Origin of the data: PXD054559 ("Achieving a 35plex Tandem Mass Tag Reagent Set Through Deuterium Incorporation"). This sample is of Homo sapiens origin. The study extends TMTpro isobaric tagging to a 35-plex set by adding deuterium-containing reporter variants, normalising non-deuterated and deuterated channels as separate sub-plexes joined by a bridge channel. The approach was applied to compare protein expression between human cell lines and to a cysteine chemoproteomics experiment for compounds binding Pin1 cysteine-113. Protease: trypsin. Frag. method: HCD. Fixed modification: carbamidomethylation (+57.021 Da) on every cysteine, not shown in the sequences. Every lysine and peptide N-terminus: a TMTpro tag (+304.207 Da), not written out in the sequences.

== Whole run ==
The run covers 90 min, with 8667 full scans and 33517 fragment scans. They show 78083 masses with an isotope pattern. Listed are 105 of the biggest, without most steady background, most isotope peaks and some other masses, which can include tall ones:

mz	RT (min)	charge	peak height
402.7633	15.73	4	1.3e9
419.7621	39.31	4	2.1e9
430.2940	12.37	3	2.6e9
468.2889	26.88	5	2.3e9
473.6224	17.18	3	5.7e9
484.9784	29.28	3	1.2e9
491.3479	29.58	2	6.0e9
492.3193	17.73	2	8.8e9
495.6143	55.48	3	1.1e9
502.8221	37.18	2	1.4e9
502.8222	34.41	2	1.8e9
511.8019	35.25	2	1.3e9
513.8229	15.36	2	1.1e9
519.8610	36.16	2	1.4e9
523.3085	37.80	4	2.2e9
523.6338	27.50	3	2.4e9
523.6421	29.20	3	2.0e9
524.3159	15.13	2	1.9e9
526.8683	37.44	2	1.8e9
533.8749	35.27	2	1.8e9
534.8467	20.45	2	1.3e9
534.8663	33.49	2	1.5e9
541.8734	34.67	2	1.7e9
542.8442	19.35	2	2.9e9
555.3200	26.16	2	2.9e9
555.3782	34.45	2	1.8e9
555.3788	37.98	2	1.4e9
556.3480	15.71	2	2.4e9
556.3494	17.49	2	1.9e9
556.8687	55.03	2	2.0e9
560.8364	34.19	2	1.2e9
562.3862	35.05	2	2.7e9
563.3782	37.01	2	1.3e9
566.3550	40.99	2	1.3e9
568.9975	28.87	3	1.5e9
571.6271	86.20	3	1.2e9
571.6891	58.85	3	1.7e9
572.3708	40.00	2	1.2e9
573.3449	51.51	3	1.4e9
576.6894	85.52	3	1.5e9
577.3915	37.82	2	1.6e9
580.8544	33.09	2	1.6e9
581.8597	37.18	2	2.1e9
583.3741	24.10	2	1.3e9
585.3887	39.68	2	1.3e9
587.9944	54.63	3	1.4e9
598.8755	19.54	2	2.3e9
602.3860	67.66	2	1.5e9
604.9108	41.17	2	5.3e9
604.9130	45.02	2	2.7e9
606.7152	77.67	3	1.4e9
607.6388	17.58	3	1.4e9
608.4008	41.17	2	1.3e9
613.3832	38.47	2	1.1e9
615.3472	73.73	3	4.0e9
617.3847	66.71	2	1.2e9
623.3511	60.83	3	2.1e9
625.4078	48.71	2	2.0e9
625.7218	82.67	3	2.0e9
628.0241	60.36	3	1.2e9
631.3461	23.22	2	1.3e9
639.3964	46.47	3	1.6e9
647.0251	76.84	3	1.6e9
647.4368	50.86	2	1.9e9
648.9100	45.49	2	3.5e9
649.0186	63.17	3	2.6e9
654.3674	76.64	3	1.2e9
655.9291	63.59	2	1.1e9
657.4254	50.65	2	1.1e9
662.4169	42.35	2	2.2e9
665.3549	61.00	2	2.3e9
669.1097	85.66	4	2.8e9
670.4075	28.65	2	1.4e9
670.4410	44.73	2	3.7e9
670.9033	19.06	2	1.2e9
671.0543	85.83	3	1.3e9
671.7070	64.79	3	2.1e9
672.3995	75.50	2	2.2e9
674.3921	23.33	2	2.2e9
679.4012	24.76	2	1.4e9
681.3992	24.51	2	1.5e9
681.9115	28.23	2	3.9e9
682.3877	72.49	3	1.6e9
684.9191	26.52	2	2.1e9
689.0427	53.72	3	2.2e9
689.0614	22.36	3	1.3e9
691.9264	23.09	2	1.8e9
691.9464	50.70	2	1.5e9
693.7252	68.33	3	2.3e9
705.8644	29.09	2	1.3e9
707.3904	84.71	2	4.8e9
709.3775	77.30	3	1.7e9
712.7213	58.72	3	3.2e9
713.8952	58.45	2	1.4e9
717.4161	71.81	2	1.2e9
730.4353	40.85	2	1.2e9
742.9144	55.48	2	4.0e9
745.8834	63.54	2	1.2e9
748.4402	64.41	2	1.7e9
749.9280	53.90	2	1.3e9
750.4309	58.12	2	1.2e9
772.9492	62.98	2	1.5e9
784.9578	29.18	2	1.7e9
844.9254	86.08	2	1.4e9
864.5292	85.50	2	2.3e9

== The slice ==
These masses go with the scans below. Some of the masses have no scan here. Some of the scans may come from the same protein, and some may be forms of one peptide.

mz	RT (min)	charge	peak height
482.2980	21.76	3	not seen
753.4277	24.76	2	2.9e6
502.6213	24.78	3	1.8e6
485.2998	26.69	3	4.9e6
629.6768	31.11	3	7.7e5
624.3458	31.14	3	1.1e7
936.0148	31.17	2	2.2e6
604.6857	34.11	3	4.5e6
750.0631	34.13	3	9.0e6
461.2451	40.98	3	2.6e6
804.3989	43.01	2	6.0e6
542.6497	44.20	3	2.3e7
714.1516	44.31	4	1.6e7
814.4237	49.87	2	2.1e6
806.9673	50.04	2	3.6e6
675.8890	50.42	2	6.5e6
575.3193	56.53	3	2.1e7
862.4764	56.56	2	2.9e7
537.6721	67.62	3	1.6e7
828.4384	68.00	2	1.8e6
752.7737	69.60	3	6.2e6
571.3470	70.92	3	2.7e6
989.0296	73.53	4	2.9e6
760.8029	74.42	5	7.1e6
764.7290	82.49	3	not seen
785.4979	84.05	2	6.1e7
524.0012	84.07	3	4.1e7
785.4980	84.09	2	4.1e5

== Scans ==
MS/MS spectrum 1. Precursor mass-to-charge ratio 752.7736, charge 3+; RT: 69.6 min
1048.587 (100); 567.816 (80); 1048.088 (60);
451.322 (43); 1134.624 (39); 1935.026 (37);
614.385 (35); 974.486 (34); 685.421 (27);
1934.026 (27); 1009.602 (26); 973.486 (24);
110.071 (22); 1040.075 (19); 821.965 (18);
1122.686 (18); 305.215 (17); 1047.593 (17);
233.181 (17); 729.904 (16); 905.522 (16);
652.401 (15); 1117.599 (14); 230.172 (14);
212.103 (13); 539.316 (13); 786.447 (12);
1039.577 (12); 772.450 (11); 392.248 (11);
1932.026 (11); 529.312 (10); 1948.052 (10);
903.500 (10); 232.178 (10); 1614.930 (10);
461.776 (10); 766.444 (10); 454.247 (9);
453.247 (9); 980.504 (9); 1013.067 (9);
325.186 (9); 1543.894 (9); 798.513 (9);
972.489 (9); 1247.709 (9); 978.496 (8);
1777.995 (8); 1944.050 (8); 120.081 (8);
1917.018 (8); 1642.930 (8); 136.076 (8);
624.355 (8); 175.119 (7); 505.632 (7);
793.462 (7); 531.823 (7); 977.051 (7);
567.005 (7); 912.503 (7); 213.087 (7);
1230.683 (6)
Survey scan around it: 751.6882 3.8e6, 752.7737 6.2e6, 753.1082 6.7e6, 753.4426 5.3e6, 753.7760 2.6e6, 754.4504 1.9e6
Fragment ions: 120.081 imm F; 136.076 imm Y; 212.103 PN internal; 213.087 PD internal; 305.215 tag ion; 325.186 LPN internal; 392.248 b1; 451.322 y1; 461.776 b5++; 539.316 b2; 567.816 b7++; 614.385 y2; 624.355 b8++; 652.401 b3; 685.421 y3; 729.904 b10++; 766.444 b4; 786.447 b11++; 798.513 y4; 821.965 b12++; 903.500 b13++; 905.522 b5-NH3; 1009.602 y6; 1117.599 b7-NH3; 1122.686 y7; 1134.624 b7; 1230.683 b8-NH3; 1247.709 b8; 1614.930 a12; 1642.930 b12
Likeliest peptide: SFLNRPDLPNLAYK (99%)
Protein: Palmitoyl-protein thioesterase ABHD10, mitochondrial (ABHD10, Q9NUJ1)

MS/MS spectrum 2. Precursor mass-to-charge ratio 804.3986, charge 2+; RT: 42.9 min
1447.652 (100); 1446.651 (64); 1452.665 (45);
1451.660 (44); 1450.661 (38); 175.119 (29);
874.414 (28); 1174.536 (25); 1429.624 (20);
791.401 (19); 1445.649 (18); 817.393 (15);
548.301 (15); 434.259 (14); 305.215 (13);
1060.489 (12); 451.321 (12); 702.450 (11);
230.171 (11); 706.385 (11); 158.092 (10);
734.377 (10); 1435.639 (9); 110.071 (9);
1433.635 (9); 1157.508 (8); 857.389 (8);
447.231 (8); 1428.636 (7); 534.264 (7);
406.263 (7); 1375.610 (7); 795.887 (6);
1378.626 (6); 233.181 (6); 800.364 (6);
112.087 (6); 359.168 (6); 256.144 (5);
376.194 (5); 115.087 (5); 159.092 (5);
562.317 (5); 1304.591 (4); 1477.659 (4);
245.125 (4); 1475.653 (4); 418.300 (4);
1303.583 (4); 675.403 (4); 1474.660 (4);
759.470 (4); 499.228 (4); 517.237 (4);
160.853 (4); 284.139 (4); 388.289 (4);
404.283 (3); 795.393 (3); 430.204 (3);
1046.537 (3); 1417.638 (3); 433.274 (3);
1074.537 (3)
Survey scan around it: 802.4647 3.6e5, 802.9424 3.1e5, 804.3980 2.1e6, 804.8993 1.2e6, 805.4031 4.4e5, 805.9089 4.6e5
Fragment ions: 112.087 imm R-NH3; 158.092 y1-NH3; 159.092 imm W; 175.119 y1; 245.125 y2-NH3; 305.215 tag ion; 359.168 y4-NH3; 376.194 y4; 406.263 a1; 430.204 y5-NH3; 434.259 b1; 447.231 y5; 499.228 PWSAG internal; 517.237 y6-NH3; 534.264 y6; 548.301 b2; 706.385 a3; 734.377 b3; 791.401 b4; 795.393 parent-H2O++; 795.887 parent-NH3++; 800.364 y8-NH3; 817.393 y8; 857.389 y9-NH3; 874.414 y9; 1046.537 a6; 1060.489 y10; 1074.537 b6; 1157.508 y11-NH3; 1174.536 y11
Likeliest peptide: ENWGPWSAGGSR (99%)
Protein: Unconventional myosin-Ie (MYO1E, Q12965)

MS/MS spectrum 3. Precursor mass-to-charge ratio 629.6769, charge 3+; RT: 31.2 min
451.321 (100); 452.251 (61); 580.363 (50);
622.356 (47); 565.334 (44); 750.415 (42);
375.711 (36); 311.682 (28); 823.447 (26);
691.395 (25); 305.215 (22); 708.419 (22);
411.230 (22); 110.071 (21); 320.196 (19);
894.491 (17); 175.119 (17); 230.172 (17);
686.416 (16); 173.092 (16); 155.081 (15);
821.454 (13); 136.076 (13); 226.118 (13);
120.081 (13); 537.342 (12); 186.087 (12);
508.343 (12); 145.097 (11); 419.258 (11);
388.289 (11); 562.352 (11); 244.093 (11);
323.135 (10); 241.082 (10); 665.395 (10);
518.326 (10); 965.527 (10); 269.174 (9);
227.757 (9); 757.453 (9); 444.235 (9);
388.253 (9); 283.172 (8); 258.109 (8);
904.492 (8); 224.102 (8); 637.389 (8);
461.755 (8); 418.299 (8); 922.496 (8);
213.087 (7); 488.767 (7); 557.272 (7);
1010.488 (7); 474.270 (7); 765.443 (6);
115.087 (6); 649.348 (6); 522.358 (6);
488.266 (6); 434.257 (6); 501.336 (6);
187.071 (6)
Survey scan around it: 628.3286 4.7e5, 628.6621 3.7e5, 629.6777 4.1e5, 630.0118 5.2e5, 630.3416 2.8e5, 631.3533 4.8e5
Fragment ions: 145.097 AT-CO internal; 155.081 AT-H2O internal; 173.092 AT internal; 186.087 GQ internal; 187.071 AD internal; 244.093 DQ internal; 258.109 QE internal; 305.215 tag ion; 451.321 y1; 452.251 b1; 501.336 b2-CH4SO; 537.342 a2; 562.352 y2-H2O; 565.334 b2; 580.363 y2; 622.356 b3; 686.416 b4-CH4SO; 691.395 y3-NH3; 708.419 y3; 750.415 b4; 757.453 b5-CH4SO; 821.454 b5; 823.447 y4; 894.491 y5; 904.492 b6-H2O; 922.496 b6; 965.527 y6
Likeliest peptide: M(+15.99)IGQATAADQEK (99%)
Protein: Protein AF1q (MLLT11, Q13015)

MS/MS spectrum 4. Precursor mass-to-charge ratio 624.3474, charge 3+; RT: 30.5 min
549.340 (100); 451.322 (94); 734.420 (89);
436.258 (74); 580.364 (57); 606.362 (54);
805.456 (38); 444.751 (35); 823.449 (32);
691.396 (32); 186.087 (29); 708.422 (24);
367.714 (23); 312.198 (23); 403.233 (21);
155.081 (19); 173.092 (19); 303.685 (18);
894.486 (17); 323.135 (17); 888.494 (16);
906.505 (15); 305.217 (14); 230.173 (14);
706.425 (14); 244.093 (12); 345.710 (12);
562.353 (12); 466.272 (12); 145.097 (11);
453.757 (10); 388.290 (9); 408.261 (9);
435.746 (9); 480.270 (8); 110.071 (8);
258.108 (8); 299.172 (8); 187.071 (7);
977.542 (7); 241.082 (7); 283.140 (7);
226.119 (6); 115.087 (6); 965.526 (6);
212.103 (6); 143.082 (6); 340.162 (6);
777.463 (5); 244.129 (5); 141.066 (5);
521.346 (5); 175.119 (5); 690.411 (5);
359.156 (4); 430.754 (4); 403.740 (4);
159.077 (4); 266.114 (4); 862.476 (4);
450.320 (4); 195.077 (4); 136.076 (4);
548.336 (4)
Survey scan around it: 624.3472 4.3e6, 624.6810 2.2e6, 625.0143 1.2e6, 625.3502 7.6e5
Against scan 3, this peptide measures about 15.99 Da lighter. Recurring here: that scan's y1, y2, y3, y4, y5 and y6. Shifted by that mass: that scan's b1 to 436.258, b2 to 549.340, b3 to 606.362, b4 to 734.420, b5 to 805.456.
Fragment ions: 115.087 AA-CO internal; 143.082 AA internal; 145.097 AT-CO internal; 155.081 AT-H2O internal; 159.077 AD-CO internal; 173.092 AT internal; 186.087 GQ internal; 187.071 AD internal; 226.119 ATA-H2O internal; 244.093 DQ internal; 244.129 ATA internal; 258.108 QE internal; 299.172 IGQ internal; 305.217 tag ion; 345.710 y3-H2O++; 359.156 TAAD internal; 408.261 a1; 436.258 b1; 451.322 y1; 521.346 a2; 549.340 b2; 562.353 y2-H2O; 580.364 y2; 606.362 b3; 690.411 y3-H2O; 691.396 y3-NH3; 706.425 a4; 708.422 y3; 734.420 b4; 777.463 a5; 805.456 b5; 823.449 y4; 888.494 b6-H2O; 894.486 y5; 906.505 b6; 965.526 y6; 977.542 b7
Likeliest peptide: MIGQATAADQEK (99%)
Protein: Protein AF1q (MLLT11, Q13015)

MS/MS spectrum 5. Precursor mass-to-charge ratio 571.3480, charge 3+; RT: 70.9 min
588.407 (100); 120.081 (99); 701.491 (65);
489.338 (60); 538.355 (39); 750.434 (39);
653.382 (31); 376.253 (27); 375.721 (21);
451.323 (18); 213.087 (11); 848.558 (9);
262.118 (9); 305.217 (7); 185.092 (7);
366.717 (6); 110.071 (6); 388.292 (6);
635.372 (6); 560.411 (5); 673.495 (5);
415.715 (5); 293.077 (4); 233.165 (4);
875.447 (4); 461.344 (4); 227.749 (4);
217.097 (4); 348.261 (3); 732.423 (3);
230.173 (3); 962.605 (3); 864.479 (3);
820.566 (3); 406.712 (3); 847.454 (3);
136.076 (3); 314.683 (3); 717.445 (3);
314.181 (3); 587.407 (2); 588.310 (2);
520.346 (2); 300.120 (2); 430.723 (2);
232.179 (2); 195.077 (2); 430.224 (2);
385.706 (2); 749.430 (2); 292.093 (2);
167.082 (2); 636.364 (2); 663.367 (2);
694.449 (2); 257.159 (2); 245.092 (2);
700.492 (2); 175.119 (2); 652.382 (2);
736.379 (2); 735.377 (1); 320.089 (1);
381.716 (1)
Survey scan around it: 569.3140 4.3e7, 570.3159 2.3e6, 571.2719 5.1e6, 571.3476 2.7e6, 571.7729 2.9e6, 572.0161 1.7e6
Fragment ions: 120.081 imm F; 185.092 PD-CO internal; 213.087 PD internal; 262.118 FN internal; 300.120 PDS internal; 305.217 tag ion; 348.261 a1; 366.717 y4-H2O++; 375.721 y4++; 376.253 b1; 451.323 y1; 461.344 a2; 489.338 b2; 520.346 y2-H2O; 538.355 y2; 560.411 a3; 588.407 b3; 635.372 y3-H2O; 653.382 y3; 673.495 a4; 701.491 b4; 732.423 y4-H2O; 750.434 y4; 820.566 a5; 847.454 y5-NH3; 848.558 b5; 864.479 y5; 962.605 b6
Likeliest peptide: AIVLFNPDSK (99%)
Protein: Retinoic acid receptor RXR-alpha (RXRA, P19793)

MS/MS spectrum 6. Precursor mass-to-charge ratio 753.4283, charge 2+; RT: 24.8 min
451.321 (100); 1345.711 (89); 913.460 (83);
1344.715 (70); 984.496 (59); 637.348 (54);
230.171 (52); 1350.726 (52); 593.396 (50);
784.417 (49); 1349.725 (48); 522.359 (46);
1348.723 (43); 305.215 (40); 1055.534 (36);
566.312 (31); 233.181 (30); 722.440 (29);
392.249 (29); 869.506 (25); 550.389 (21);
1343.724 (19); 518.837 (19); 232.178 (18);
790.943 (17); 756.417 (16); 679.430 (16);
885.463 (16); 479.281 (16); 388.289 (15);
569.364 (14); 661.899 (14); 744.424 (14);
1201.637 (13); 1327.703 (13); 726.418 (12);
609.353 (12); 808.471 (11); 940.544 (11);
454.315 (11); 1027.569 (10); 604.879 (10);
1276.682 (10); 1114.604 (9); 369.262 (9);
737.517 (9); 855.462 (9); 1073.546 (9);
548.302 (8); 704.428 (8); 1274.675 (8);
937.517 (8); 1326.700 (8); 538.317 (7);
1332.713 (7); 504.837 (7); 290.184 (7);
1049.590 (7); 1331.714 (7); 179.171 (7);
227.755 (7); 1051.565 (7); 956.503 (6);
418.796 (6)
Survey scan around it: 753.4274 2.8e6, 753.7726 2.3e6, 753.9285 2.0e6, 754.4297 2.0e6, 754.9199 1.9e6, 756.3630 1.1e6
Fragment ions: 305.215 tag ion; 392.249 b1; 451.321 y1; 479.281 b2; 522.359 y2; 538.317 a3; 548.302 b3-H2O; 566.312 b3; 593.396 y3; 609.353 a4; 637.348 b4; 704.428 y4-H2O; 722.440 y4; 744.424 parent-H2O++; 756.417 a5; 784.417 b5; 869.506 y5; 885.463 a6; 913.460 b6; 940.544 y6; 956.503 a7; 984.496 b7; 1027.569 y7; 1055.534 b8; 1114.604 y8
Likeliest peptide: SSSAFEAAK (99%)
Protein: NEDD4-like E3 ubiquitin-protein ligase WWP1 (WWP1, Q9H0M0)

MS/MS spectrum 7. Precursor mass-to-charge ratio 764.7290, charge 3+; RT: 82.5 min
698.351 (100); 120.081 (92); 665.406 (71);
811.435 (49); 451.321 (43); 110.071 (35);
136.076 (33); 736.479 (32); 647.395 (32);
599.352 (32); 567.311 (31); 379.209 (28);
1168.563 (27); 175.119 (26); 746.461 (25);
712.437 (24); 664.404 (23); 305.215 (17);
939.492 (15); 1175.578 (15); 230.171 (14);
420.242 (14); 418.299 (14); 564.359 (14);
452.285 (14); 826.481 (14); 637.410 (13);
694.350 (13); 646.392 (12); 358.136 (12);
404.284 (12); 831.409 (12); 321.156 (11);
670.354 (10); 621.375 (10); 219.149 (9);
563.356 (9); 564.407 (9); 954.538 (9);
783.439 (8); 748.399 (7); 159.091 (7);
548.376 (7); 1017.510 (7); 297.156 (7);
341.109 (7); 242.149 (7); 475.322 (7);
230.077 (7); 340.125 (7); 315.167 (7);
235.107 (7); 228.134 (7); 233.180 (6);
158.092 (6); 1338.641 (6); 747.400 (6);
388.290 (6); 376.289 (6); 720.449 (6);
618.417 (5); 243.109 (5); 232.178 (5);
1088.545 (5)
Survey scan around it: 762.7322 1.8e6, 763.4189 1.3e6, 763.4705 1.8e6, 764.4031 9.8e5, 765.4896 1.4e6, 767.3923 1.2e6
Fragment ions: 110.071 imm H; 120.081 imm F; 136.076 imm Y; 158.092 y1-NH3; 175.119 y1; 305.215 tag ion; 379.209 y3; 452.285 b1; 599.352 b2; 694.350 y6; 712.437 b3; 826.481 b4; 831.409 y7; 954.538 b5; 1017.510 y9; 1088.545 y10; 1175.578 y11; 1338.641 y12
Likeliest peptide: FFLNQYSASVHSLDGFR (99%)
Protein: Acidic fibroblast growth factor intracellular-binding protein (FIBP, O43427)

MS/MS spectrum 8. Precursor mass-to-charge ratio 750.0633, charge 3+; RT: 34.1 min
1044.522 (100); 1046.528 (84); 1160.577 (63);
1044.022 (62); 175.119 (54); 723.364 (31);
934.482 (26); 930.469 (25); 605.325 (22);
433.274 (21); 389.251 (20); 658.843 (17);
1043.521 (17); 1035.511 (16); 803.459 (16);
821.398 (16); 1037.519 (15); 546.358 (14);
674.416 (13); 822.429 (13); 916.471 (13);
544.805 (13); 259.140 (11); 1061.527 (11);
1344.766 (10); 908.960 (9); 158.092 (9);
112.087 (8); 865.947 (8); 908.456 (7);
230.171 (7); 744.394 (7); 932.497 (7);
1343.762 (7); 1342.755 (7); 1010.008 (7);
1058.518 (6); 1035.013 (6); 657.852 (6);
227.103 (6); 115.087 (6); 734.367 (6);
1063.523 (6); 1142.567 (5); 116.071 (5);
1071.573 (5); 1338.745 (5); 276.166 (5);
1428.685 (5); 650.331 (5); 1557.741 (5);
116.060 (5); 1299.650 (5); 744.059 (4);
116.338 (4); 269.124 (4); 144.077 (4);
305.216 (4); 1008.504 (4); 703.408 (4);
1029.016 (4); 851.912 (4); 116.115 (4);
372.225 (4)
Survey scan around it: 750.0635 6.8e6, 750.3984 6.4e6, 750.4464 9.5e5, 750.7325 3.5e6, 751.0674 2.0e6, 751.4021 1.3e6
Fragment ions: 112.087 imm R-NH3; 158.092 y1-NH3; 175.119 y1; 227.103 PE internal; 259.140 y2-NH3; 276.166 y2; 305.216 tag ion; 372.225 y3-NH3; 389.251 y3; 433.274 b1; 544.805 b6++; 546.358 b2; 605.325 y5; 650.331 y11-NH3++; 657.852 b8++; 658.843 y11++; 674.416 b3; 723.364 y12++; 734.367 y6; 744.059 parent-H2O+++; 744.394 parent-H2O+++ M+1; 803.459 b4; 821.398 y7; 822.429 b11++; 851.912 y14++; 865.947 b12++; 908.456 y15++; 908.960 y15++ M+1; 916.471 y8-H2O; 930.469 b13++; 932.497 b5; 934.482 y8; 1029.016 b15-NH3++; 1063.523 y9; 1071.573 b6-NH3; 1142.567 y10-H2O; 1160.577 y10; 1299.650 y11-NH3; 1428.685 y12-NH3; 1557.741 y13-NH3
Likeliest peptide: QLQEERPELSESELTR (99%)
Protein: Nucleolar transcription factor 1 (UBTF, P17480)

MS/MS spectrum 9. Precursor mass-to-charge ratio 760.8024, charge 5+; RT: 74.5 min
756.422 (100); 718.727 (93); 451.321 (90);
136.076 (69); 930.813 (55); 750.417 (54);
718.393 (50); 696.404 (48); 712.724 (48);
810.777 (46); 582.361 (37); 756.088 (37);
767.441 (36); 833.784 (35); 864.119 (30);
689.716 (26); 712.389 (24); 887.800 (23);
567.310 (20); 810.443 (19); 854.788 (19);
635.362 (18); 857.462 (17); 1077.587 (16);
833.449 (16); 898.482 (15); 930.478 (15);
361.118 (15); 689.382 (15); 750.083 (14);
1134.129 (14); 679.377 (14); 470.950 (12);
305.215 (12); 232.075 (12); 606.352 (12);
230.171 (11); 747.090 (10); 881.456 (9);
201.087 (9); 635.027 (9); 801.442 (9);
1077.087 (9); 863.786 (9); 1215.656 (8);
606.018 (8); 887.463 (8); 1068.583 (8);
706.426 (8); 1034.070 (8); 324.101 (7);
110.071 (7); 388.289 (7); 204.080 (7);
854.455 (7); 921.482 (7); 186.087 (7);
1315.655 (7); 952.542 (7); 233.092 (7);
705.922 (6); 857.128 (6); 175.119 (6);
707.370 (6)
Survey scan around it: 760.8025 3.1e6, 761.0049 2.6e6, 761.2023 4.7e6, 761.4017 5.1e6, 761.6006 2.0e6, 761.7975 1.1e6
Fragment ions: 136.076 imm Y; 186.087 AN internal; 201.087 AE internal; 204.080 CA-CO internal; 232.075 CA internal; 305.215 tag ion; 324.101 YC internal; 361.118 CAE internal; 451.321 y1; 470.950 b7+++; 567.310 b2; 582.361 y2; 606.018 b11+++; 606.352 b11+++ M+1; 635.027 b12+++; 635.362 b12+++ M+1; 679.377 y3-NH3; 689.382 b13+++; 689.716 b13+++ M+1; 696.404 y3; 705.922 b7++; 706.426 b7++ M+1; 718.393 b14+++; 718.727 b14+++ M+1; 750.417 y4-NH3; 756.088 b15+++; 767.441 y4; 810.443 b16+++; 810.777 b16+++ M+1; 863.786 b17+++; 881.456 y5-NH3; 887.463 b18+++; 887.800 b18+++ M+1; 898.482 y5; 930.478 b19+++; 1077.087 b14++; 1077.587 b14++ M+1
Likeliest peptide: FDGRPTKPPPNSYSLYCAELMANMK (99%)
Protein: Nucleolar transcription factor 1 (UBTF, P17480)

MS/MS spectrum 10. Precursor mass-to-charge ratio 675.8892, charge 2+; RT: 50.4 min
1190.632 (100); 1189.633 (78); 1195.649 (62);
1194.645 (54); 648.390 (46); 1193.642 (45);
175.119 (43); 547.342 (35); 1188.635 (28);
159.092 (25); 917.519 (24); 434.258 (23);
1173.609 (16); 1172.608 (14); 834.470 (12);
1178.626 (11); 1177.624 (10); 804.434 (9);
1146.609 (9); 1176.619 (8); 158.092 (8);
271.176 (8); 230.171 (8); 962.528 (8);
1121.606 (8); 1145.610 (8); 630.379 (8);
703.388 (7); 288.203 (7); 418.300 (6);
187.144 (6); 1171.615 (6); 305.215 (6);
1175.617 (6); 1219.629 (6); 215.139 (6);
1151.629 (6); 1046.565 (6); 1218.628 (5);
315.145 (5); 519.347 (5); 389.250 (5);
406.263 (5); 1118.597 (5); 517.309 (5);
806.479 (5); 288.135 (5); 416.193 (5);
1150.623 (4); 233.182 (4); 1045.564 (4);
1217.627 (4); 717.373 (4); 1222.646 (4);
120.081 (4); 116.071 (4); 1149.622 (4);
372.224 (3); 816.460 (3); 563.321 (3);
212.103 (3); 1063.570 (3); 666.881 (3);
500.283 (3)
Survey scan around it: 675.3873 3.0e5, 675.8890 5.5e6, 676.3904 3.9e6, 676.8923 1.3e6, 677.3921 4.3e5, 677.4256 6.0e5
Fragment ions: 158.092 y1-NH3; 159.092 imm W; 175.119 y1; 271.176 y2-NH3; 288.203 y2; 305.215 tag ion; 372.224 y3-NH3; 389.250 y3; 406.263 a1; 416.193 TWQ internal; 434.258 b1; 500.283 y4-NH3; 517.309 y4; 519.347 a2; 547.342 b2; 630.379 b3-H2O; 648.390 b3; 666.881 parent-H2O++; 703.388 y5; 804.434 y6; 816.460 b4-H2O; 834.470 b4; 917.519 y7; 962.528 b5; 1045.564 b6-H2O; 1063.570 b6
Likeliest peptide: EITWQTLR (99%)
Protein: Bridge-like lipid transfer protein family member 3A (BLTP3A, Q6BDS2)

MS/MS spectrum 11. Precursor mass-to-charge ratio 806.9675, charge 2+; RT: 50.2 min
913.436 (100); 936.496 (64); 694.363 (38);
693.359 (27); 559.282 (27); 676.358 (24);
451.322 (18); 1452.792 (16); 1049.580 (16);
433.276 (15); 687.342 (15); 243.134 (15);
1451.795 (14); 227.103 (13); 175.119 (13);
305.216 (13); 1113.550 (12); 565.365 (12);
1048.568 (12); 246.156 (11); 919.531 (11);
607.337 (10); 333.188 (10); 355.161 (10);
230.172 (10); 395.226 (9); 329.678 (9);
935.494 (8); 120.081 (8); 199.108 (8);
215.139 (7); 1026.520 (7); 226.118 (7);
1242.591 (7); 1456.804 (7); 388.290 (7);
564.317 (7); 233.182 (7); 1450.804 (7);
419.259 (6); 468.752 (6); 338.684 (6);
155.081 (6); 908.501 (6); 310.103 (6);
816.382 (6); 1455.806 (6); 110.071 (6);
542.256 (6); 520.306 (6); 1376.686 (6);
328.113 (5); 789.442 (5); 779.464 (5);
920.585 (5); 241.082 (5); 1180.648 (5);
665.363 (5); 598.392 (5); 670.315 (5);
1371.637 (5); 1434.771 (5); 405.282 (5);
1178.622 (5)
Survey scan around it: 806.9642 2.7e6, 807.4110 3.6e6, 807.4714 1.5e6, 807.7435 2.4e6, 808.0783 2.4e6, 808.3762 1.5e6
Fragment ions: 305.216 tag ion; 405.282 a1; 433.276 b1; 451.322 y1; 564.317 b2; 565.365 y2; 665.363 a3; 693.359 b3; 919.531 b5; 920.585 y5; 1048.568 b6; 1180.648 y7
Likeliest peptide: QMELLENK (99%)
Protein: Protein HTATIP2 (HTATIP2, Q9BUP3)
Further peaks fit a co-eluting peptide: NTSSLELEESLPEQPETGR/3 at m/z 807.41, with 175.119 y1; 333.188 y3; 520.306 b2; 559.282 y5; 607.337 b3; 687.342 y6; 913.436 y8; 936.496 b6; 1026.520 y9; 1049.580 b7; 1178.622 b8; 1371.637 y12

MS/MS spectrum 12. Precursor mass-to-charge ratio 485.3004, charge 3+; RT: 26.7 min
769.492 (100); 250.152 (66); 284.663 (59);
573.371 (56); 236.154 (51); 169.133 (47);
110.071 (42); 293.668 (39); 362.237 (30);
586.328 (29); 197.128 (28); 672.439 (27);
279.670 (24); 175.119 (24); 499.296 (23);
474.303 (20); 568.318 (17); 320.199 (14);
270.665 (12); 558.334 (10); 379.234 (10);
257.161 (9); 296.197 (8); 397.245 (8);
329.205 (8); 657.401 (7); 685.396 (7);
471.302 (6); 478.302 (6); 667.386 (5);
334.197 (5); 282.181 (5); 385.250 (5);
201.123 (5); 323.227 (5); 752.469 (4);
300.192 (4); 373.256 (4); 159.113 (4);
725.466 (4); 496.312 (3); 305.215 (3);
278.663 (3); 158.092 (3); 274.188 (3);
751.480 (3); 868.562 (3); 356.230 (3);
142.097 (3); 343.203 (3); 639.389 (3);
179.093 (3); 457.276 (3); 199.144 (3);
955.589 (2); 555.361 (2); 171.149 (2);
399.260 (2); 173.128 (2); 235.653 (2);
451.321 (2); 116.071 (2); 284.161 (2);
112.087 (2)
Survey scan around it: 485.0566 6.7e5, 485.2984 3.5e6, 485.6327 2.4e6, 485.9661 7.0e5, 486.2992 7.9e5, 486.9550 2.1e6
Fragment ions: 110.071 imm H; 112.087 imm R-NH3; 158.092 y1-NH3; 169.133 VP-CO internal; 171.149 VV-CO internal; 173.128 VT-CO internal; 175.119 y1; 197.128 VP internal; 199.144 VV internal; 201.123 VT internal; 250.152 b2++; 257.161 y2-NH3; 274.188 y2; 282.181 VVT-H2O internal; 284.161 SVP internal; 284.663 b3-H2O++; 293.668 b3++; 296.197 VPV internal; 300.192 VVT internal; 305.215 tag ion; 334.197 b4-H2O++; 343.203 b4++; 356.230 y3-NH3; 362.237 b1; 373.256 y3; 385.250 y7++; 397.245 PVVT internal; 399.260 VVTV internal; 457.276 y4-NH3; 471.302 a2; 474.303 y4; 478.302 y9++; 496.312 PVVTV internal; 499.296 b2; 555.361 y5-H2O; 558.334 a3; 568.318 b3-H2O; 573.371 y5; 586.328 b3; 657.401 a4; 667.386 b4-H2O; 672.439 y6; 685.396 b4; 751.480 y7-H2O; 752.469 y7-NH3; 769.492 y7; 868.562 y8; 955.589 y9
Likeliest peptide: GHSVPVVTVVR (99%)
Protein: Protein HTATIP2 (HTATIP2, Q9BUP3)

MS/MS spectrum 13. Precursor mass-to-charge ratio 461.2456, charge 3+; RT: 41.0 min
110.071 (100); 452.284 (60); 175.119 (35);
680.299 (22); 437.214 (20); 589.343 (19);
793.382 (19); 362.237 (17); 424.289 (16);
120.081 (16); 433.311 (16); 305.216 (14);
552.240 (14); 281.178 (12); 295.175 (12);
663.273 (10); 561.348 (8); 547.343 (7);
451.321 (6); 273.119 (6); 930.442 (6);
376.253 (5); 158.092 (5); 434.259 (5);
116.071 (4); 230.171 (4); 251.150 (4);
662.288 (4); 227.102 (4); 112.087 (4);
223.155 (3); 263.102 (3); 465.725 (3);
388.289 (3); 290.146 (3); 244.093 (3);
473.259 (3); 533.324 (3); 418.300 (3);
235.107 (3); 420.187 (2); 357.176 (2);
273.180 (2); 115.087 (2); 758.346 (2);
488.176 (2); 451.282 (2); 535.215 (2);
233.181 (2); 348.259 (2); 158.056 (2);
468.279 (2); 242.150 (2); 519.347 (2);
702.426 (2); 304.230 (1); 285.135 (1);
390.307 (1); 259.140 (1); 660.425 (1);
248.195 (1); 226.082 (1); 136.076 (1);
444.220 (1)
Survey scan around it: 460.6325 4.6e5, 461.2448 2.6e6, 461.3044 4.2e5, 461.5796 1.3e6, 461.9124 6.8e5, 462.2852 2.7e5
Fragment ions: 110.071 imm H; 112.087 imm R-NH3; 120.081 imm F; 158.092 y1-NH3; 175.119 y1; 223.155 HL-CO internal; 235.107 DF-CO internal; 242.150 LQ internal; 244.093 QD internal; 251.150 HL internal; 263.102 DF internal; 273.119 y2-NH3; 290.146 y2; 295.175 b2++; 305.216 tag ion; 357.176 LQD internal; 420.187 y3-NH3; 424.289 a1; 437.214 y3; 452.284 b1; 465.725 y7++; 473.259 b5++; 535.215 y4-NH3; 552.240 y4; 561.348 a2; 589.343 b2; 662.288 y5-H2O; 663.273 y5-NH3; 680.299 y5; 702.426 b3; 793.382 y6; 930.442 y7
Likeliest peptide: FHLQDFDR (99%)
Protein: Transmembrane protein 17 (TMEM17, Q86X19)

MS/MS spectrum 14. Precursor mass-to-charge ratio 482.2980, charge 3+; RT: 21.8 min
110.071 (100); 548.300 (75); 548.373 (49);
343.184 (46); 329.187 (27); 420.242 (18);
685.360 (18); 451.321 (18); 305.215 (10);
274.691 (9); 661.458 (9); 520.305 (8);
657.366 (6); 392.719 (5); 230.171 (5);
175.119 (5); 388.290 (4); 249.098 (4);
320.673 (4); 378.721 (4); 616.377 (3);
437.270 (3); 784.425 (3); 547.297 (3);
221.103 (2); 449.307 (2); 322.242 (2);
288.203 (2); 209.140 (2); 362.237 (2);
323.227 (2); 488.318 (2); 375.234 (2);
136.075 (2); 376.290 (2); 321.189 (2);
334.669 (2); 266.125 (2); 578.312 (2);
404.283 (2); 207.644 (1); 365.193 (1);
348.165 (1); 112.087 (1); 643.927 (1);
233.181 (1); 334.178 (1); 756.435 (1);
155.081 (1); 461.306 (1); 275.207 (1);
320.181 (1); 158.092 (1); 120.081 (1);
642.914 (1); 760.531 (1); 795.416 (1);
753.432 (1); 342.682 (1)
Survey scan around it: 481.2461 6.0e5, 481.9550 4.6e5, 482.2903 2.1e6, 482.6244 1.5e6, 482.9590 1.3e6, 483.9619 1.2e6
Fragment ions: 110.071 imm H; 266.125 QH internal; 274.691 y2++; 305.215 tag ion; 334.178 b3-H2O++; 334.669 b3-NH3++; 343.184 b3++; 365.193 QHV internal; 392.719 b4++; 420.242 b1; 451.321 y1; 520.305 a2; 548.300 b2; 548.373 y2; 657.366 a3; 661.458 y3; 685.360 b3; 756.435 a4; 760.531 y4; 784.425 b4
Likeliest peptide: DQHVLPK (99%)
Protein: Coiled-coil domain-containing protein 15 (CCDC15, Q0P6D6)

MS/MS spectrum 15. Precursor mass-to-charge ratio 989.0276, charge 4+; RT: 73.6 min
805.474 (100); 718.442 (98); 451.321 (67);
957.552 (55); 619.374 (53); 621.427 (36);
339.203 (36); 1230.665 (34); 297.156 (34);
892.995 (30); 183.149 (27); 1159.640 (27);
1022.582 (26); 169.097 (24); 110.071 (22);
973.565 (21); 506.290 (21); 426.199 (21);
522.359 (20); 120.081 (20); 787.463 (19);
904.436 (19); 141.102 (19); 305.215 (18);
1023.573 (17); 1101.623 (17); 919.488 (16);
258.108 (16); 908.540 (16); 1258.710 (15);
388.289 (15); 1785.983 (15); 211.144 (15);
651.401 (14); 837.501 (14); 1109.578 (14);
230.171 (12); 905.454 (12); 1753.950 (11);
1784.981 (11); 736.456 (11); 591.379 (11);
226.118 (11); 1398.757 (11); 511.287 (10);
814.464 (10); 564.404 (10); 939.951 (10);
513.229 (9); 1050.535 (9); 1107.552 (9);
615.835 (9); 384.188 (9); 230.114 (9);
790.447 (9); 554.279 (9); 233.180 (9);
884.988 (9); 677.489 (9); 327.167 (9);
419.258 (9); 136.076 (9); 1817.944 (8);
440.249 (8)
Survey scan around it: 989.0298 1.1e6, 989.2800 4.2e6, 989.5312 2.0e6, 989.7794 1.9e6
Fragment ions: 110.071 imm H; 141.102 PA-CO internal; 169.097 PA internal; 183.149 PL-CO internal; 211.144 PL internal; 226.118 PQ internal; 230.114 QT internal; 258.108 QE internal; 297.156 PAQ internal; 305.215 tag ion; 327.167 PQT internal; 339.203 PLQ internal; 384.188 SPAQ internal; 419.258 b1; 426.199 PAQE internal; 440.249 PLQT internal; 451.321 y1; 506.290 b2; 511.287 PLQTA internal; 564.404 y2; 591.379 a3; 619.374 b3; 621.427 y3; 718.442 b4; 736.456 y4; 787.463 b5-H2O; 805.474 b5; 837.501 y5; 892.995 y14++; 908.540 y6; 973.565 b7; 1022.582 y7; 1101.623 b8; 1159.640 y8; 1230.665 b9; 1258.710 y9; 1398.757 b11; 1784.981 y14; 1785.983 y14 M+1
Likeliest peptide: NSLVSPAQEPAPLQTAMEPQTTVVHNATDGIK (99%)
Protein: Calcium/calmodulin-dependent protein kinase type II subunit gamma (CAMK2G, Q13555)

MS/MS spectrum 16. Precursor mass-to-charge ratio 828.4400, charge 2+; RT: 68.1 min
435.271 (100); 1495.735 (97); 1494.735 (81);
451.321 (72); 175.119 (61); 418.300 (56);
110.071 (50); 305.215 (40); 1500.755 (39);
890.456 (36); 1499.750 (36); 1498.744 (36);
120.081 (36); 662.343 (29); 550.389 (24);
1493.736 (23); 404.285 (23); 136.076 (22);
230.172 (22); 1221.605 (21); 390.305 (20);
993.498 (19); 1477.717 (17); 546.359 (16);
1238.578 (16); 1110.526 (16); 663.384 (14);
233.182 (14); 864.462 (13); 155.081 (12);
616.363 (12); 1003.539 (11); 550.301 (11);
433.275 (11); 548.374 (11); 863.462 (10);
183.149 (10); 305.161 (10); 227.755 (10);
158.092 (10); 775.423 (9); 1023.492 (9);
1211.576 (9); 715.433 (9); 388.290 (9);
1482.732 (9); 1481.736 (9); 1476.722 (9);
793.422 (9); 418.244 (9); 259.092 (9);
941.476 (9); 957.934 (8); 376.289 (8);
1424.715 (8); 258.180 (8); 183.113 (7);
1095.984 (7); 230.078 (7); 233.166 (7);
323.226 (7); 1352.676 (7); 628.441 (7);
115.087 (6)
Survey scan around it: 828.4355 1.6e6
Fragment ions: 120.081 imm F; 158.092 y1-NH3; 175.119 y1; 305.161 y2-NH3; 305.215 tag ion; 390.305 a1; 418.244 y3-NH3; 418.300 b1; 435.271 y3; 546.359 b2; 550.301 y4; 616.363 b3-NH3; 663.384 y5; 775.423 b4-H2O; 793.422 b4; 863.462 y7; 864.462 b5; 993.498 b6; 1023.492 y8; 1110.526 y9; 1221.605 b8; 1238.578 y10; 1481.736 b10; 1482.732 b10 M+1
Likeliest peptide: LQSCAEIDLFR (99%)
Protein: Kelch-like protein 26 (KLHL26, Q53HC5)

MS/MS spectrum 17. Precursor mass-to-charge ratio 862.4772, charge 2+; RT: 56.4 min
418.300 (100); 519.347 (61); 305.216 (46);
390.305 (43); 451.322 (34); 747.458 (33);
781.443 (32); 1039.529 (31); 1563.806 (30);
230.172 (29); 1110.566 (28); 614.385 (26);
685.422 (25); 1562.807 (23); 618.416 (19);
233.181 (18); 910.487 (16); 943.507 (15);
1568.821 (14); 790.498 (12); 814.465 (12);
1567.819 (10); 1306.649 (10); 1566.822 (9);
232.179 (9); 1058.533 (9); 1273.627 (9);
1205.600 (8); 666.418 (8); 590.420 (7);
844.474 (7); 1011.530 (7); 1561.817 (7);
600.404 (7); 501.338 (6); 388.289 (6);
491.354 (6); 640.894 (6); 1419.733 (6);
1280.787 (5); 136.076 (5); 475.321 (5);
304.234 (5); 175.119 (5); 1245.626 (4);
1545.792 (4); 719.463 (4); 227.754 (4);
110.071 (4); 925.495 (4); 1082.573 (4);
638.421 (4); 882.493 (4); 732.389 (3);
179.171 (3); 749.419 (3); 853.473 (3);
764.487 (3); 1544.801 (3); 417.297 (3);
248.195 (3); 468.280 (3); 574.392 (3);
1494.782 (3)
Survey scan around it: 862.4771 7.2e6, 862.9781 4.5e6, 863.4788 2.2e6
Fragment ions: 136.076 imm Y; 305.216 tag ion; 390.305 a1; 418.300 b1; 451.322 y1; 491.354 a2; 501.338 b2-H2O; 519.347 b2; 614.385 y2; 638.421 a3; 666.418 b3; 685.422 y3; 781.443 b4; 814.465 y4; 853.473 parent-H2O++; 882.493 a5; 910.487 b5; 925.495 y5-H2O; 943.507 y5; 1011.530 a6; 1039.529 b6; 1058.533 y6; 1082.573 a7; 1110.566 b7; 1205.600 y7; 1273.627 b8; 1306.649 y8
Likeliest peptide: LTFDEEAYK (99%)
Protein: Protein HTATIP2 (HTATIP2, Q9BUP3)

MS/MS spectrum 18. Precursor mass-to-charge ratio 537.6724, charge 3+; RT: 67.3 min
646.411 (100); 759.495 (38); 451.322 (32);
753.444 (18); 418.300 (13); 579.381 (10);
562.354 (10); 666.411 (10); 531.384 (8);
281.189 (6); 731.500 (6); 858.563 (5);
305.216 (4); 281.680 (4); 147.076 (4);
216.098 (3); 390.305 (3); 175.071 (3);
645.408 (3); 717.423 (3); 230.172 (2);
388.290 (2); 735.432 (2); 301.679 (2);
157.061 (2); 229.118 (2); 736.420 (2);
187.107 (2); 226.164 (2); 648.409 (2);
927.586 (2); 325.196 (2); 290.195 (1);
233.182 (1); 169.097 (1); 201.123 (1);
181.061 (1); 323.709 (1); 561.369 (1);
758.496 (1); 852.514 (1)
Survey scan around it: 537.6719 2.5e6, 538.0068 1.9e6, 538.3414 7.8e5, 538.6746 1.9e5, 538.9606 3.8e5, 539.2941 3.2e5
Fragment ions: 147.076 SS-CO internal; 157.061 SS-H2O internal; 169.097 VS-H2O internal; 175.071 SS internal; 187.107 VS internal; 201.123 ID-CO internal; 216.098 SQ internal; 226.164 y1++; 229.118 ID internal; 281.680 y2-NH3++; 290.195 y2++; 305.216 tag ion; 325.196 y3-NH3++; 390.305 a1; 418.300 b1; 451.322 y1; 531.384 b2; 561.369 y2-H2O; 562.354 y2-NH3; 579.381 y2; 646.411 b3; 666.411 y3; 731.500 a4; 735.432 y4-H2O; 736.420 y4-NH3; 753.444 y4; 759.495 b4; 852.514 y5; 858.563 b5; 927.586 b6-H2O
Likeliest peptide: LIDIVSSQK (99%)
Protein: Serine/threonine-protein kinase Chk1 (CHEK1, O14757)

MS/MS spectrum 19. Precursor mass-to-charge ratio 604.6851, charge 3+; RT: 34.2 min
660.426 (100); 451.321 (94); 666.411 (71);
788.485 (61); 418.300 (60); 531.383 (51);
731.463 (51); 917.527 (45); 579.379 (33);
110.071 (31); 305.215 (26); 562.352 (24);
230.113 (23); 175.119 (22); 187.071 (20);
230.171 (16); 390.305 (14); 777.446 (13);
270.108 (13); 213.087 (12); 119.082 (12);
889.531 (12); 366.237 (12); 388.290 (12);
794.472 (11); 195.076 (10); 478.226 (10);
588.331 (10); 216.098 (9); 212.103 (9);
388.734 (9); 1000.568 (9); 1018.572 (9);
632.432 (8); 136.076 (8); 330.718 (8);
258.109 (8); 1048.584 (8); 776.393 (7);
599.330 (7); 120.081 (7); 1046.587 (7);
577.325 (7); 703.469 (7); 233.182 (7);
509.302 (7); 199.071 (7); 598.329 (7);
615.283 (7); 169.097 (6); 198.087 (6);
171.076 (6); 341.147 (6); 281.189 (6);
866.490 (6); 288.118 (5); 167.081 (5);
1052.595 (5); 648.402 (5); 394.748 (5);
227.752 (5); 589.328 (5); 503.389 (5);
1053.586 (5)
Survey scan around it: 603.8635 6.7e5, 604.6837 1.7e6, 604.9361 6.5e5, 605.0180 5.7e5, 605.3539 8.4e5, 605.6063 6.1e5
Fragment ions: 187.071 GE internal; 198.087 QS-H2O internal; 212.103 TQ-H2O internal; 216.098 QS internal; 230.113 TQ internal; 258.109 EAG internal; 270.108 GET-H2O internal; 288.118 GET internal; 305.215 tag ion; 388.734 y4-H2O++; 390.305 a1; 418.300 b1; 451.321 y1; 503.389 a2; 531.383 b2; 562.352 y2-NH3; 579.379 y2; 632.432 a3; 648.402 y3-H2O; 660.426 b3; 666.411 y3; 703.469 a4; 731.463 b4; 777.446 y4-NH3; 788.485 b5; 794.472 y4; 889.531 a6; 917.527 b6; 1000.568 b7-H2O; 1018.572 b7
Likeliest peptide: LIEAGETQSQK (99%)
Protein: TBC1 domain family member 31 (TBC1D31, Q96DN5)

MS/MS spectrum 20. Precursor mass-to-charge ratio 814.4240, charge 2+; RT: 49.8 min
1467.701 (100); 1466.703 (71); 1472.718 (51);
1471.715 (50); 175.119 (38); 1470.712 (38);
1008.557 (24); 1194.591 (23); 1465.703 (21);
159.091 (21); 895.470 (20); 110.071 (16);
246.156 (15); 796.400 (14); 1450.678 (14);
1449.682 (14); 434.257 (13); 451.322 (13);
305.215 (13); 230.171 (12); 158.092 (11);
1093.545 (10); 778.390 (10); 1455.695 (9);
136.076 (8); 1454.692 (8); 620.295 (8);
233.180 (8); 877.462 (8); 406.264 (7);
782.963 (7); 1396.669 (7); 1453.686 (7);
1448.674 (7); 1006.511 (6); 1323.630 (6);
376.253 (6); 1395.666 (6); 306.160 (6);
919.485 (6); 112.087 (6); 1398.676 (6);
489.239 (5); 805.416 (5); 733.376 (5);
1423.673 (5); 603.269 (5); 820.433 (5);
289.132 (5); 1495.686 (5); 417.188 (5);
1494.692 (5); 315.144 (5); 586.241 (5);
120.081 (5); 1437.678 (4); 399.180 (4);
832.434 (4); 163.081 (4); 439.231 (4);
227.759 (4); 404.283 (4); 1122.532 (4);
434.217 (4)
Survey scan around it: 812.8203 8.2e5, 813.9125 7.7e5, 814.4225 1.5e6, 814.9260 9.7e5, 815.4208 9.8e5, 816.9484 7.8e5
Fragment ions: 112.087 imm R-NH3; 158.092 y1-NH3; 159.091 imm W; 175.119 y1; 289.132 y2-NH3; 305.215 tag ion; 306.160 y2; 406.264 a1; 417.188 y3-NH3; 434.217 y3; 434.257 b1; 603.269 y4-NH3; 620.295 y4; 733.376 y5; 778.390 b5-H2O; 796.400 b5; 805.416 parent-H2O++; 877.462 b6-H2O; 895.470 b6; 919.485 y7; 1006.511 y8; 1008.557 b7; 1093.545 y9; 1194.591 y10
Likeliest peptide: ETSSSVLWQMR (99%)
Protein: Integrator complex subunit 2 (INTS2, Q9H0H0)

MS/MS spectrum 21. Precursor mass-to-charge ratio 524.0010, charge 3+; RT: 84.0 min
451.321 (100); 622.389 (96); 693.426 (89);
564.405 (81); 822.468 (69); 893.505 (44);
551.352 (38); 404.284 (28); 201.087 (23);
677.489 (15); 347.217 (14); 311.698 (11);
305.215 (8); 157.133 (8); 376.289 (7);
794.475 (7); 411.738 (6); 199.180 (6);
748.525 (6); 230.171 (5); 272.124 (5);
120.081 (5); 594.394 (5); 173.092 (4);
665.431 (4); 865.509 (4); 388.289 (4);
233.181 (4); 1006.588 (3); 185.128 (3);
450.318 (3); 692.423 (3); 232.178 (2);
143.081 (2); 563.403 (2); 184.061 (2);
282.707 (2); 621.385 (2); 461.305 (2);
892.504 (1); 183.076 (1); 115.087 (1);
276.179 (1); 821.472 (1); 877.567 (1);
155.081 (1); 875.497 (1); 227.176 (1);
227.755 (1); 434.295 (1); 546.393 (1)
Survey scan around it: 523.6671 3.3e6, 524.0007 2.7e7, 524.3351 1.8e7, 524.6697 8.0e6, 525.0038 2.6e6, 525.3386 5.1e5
Fragment ions: 115.087 AA-CO internal; 120.081 imm F; 143.081 AA internal; 157.133 AL-CO internal; 173.092 AE-CO internal; 183.076 AE-H2O internal; 185.128 AL internal; 199.180 LL-CO internal; 201.087 AE internal; 227.176 LL internal; 272.124 AAE internal; 282.707 y2++; 305.215 tag ion; 376.289 a1; 404.284 b1; 434.295 y1-NH3; 451.321 y1; 546.393 y2-H2O; 551.352 b2; 564.405 y2; 594.394 a3; 622.389 b3; 665.431 a4; 677.489 y3; 693.426 b4; 748.525 y4; 794.475 a5; 822.468 b5; 865.509 a6; 875.497 b6-H2O; 877.567 y5; 893.505 b6; 1006.588 b7
Likeliest peptide: VFAAEALLK (99%)
Protein: Chromobox protein homolog 8 (CBX8, Q9HC52)

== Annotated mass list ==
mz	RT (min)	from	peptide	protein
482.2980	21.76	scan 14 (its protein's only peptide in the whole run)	DQHVLPK	CCDC15 (rests on one peptide)
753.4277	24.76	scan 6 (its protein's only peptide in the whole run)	SSSAFEAAK	WWP1 (rests on one peptide)
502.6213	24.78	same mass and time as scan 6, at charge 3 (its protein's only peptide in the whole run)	SSSAFEAAK	WWP1 (rests on one peptide)
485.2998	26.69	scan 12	GHSVPVVTVVR	HTATIP2
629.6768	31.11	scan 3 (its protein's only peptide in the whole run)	M(+15.99)IGQATAADQEK	MLLT11 (rests on one peptide)
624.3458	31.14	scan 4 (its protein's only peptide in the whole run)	MIGQATAADQEK	MLLT11 (rests on one peptide)
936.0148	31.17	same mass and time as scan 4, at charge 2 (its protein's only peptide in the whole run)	MIGQATAADQEK	MLLT11 (rests on one peptide)
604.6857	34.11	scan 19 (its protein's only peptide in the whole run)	LIEAGETQSQK	TBC1D31 (rests on one peptide)
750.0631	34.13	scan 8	QLQEERPELSESELTR	UBTF
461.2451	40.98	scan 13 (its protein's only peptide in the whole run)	FHLQDFDR	TMEM17 (rests on one peptide)
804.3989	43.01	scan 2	ENWGPWSAGGSR	MYO1E
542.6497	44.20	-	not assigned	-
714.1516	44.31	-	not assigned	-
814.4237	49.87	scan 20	ETSSSVLWQMR	INTS2
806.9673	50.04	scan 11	QMELLENK	HTATIP2
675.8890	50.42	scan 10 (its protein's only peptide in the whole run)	EITWQTLR	BLTP3A (rests on one peptide)
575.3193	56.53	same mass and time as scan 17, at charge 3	LTFDEEAYK	HTATIP2
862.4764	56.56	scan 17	LTFDEEAYK	HTATIP2
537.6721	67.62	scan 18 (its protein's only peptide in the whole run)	LIDIVSSQK	CHEK1 (rests on one peptide)
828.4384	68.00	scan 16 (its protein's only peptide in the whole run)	LQSCAEIDLFR	KLHL26 (rests on one peptide)
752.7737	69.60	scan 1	SFLNRPDLPNLAYK	ABHD10
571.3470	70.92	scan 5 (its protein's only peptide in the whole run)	AIVLFNPDSK	RXRA (rests on one peptide)
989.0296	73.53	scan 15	NSLVSPAQEPAPLQTAMEPQTTVVHNATDGIK	CAMK2G
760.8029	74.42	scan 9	FDGRPTKPPPNSYSLYCAELMANMK	UBTF
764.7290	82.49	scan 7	FFLNQYSASVHSLDGFR	FIBP
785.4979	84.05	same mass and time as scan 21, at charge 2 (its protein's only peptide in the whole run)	VFAAEALLK	CBX8 (rests on one peptide)
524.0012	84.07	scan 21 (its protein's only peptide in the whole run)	VFAAEALLK	CBX8 (rests on one peptide)
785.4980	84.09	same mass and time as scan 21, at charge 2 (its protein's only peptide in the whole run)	VFAAEALLK	CBX8 (rests on one peptide)

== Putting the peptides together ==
- Scans 8 and 9: 2 peptides of Nucleolar transcription factor 1 (UBTF, P17480). These scans cover residues 293-317 and 424-439 of its 764 residues.
- Scans 11, 12 and 17: 3 peptides of Protein HTATIP2 (HTATIP2, Q9BUP3). These scans cover residues 55-63, 198-208 and 221-228 of its 242 residues.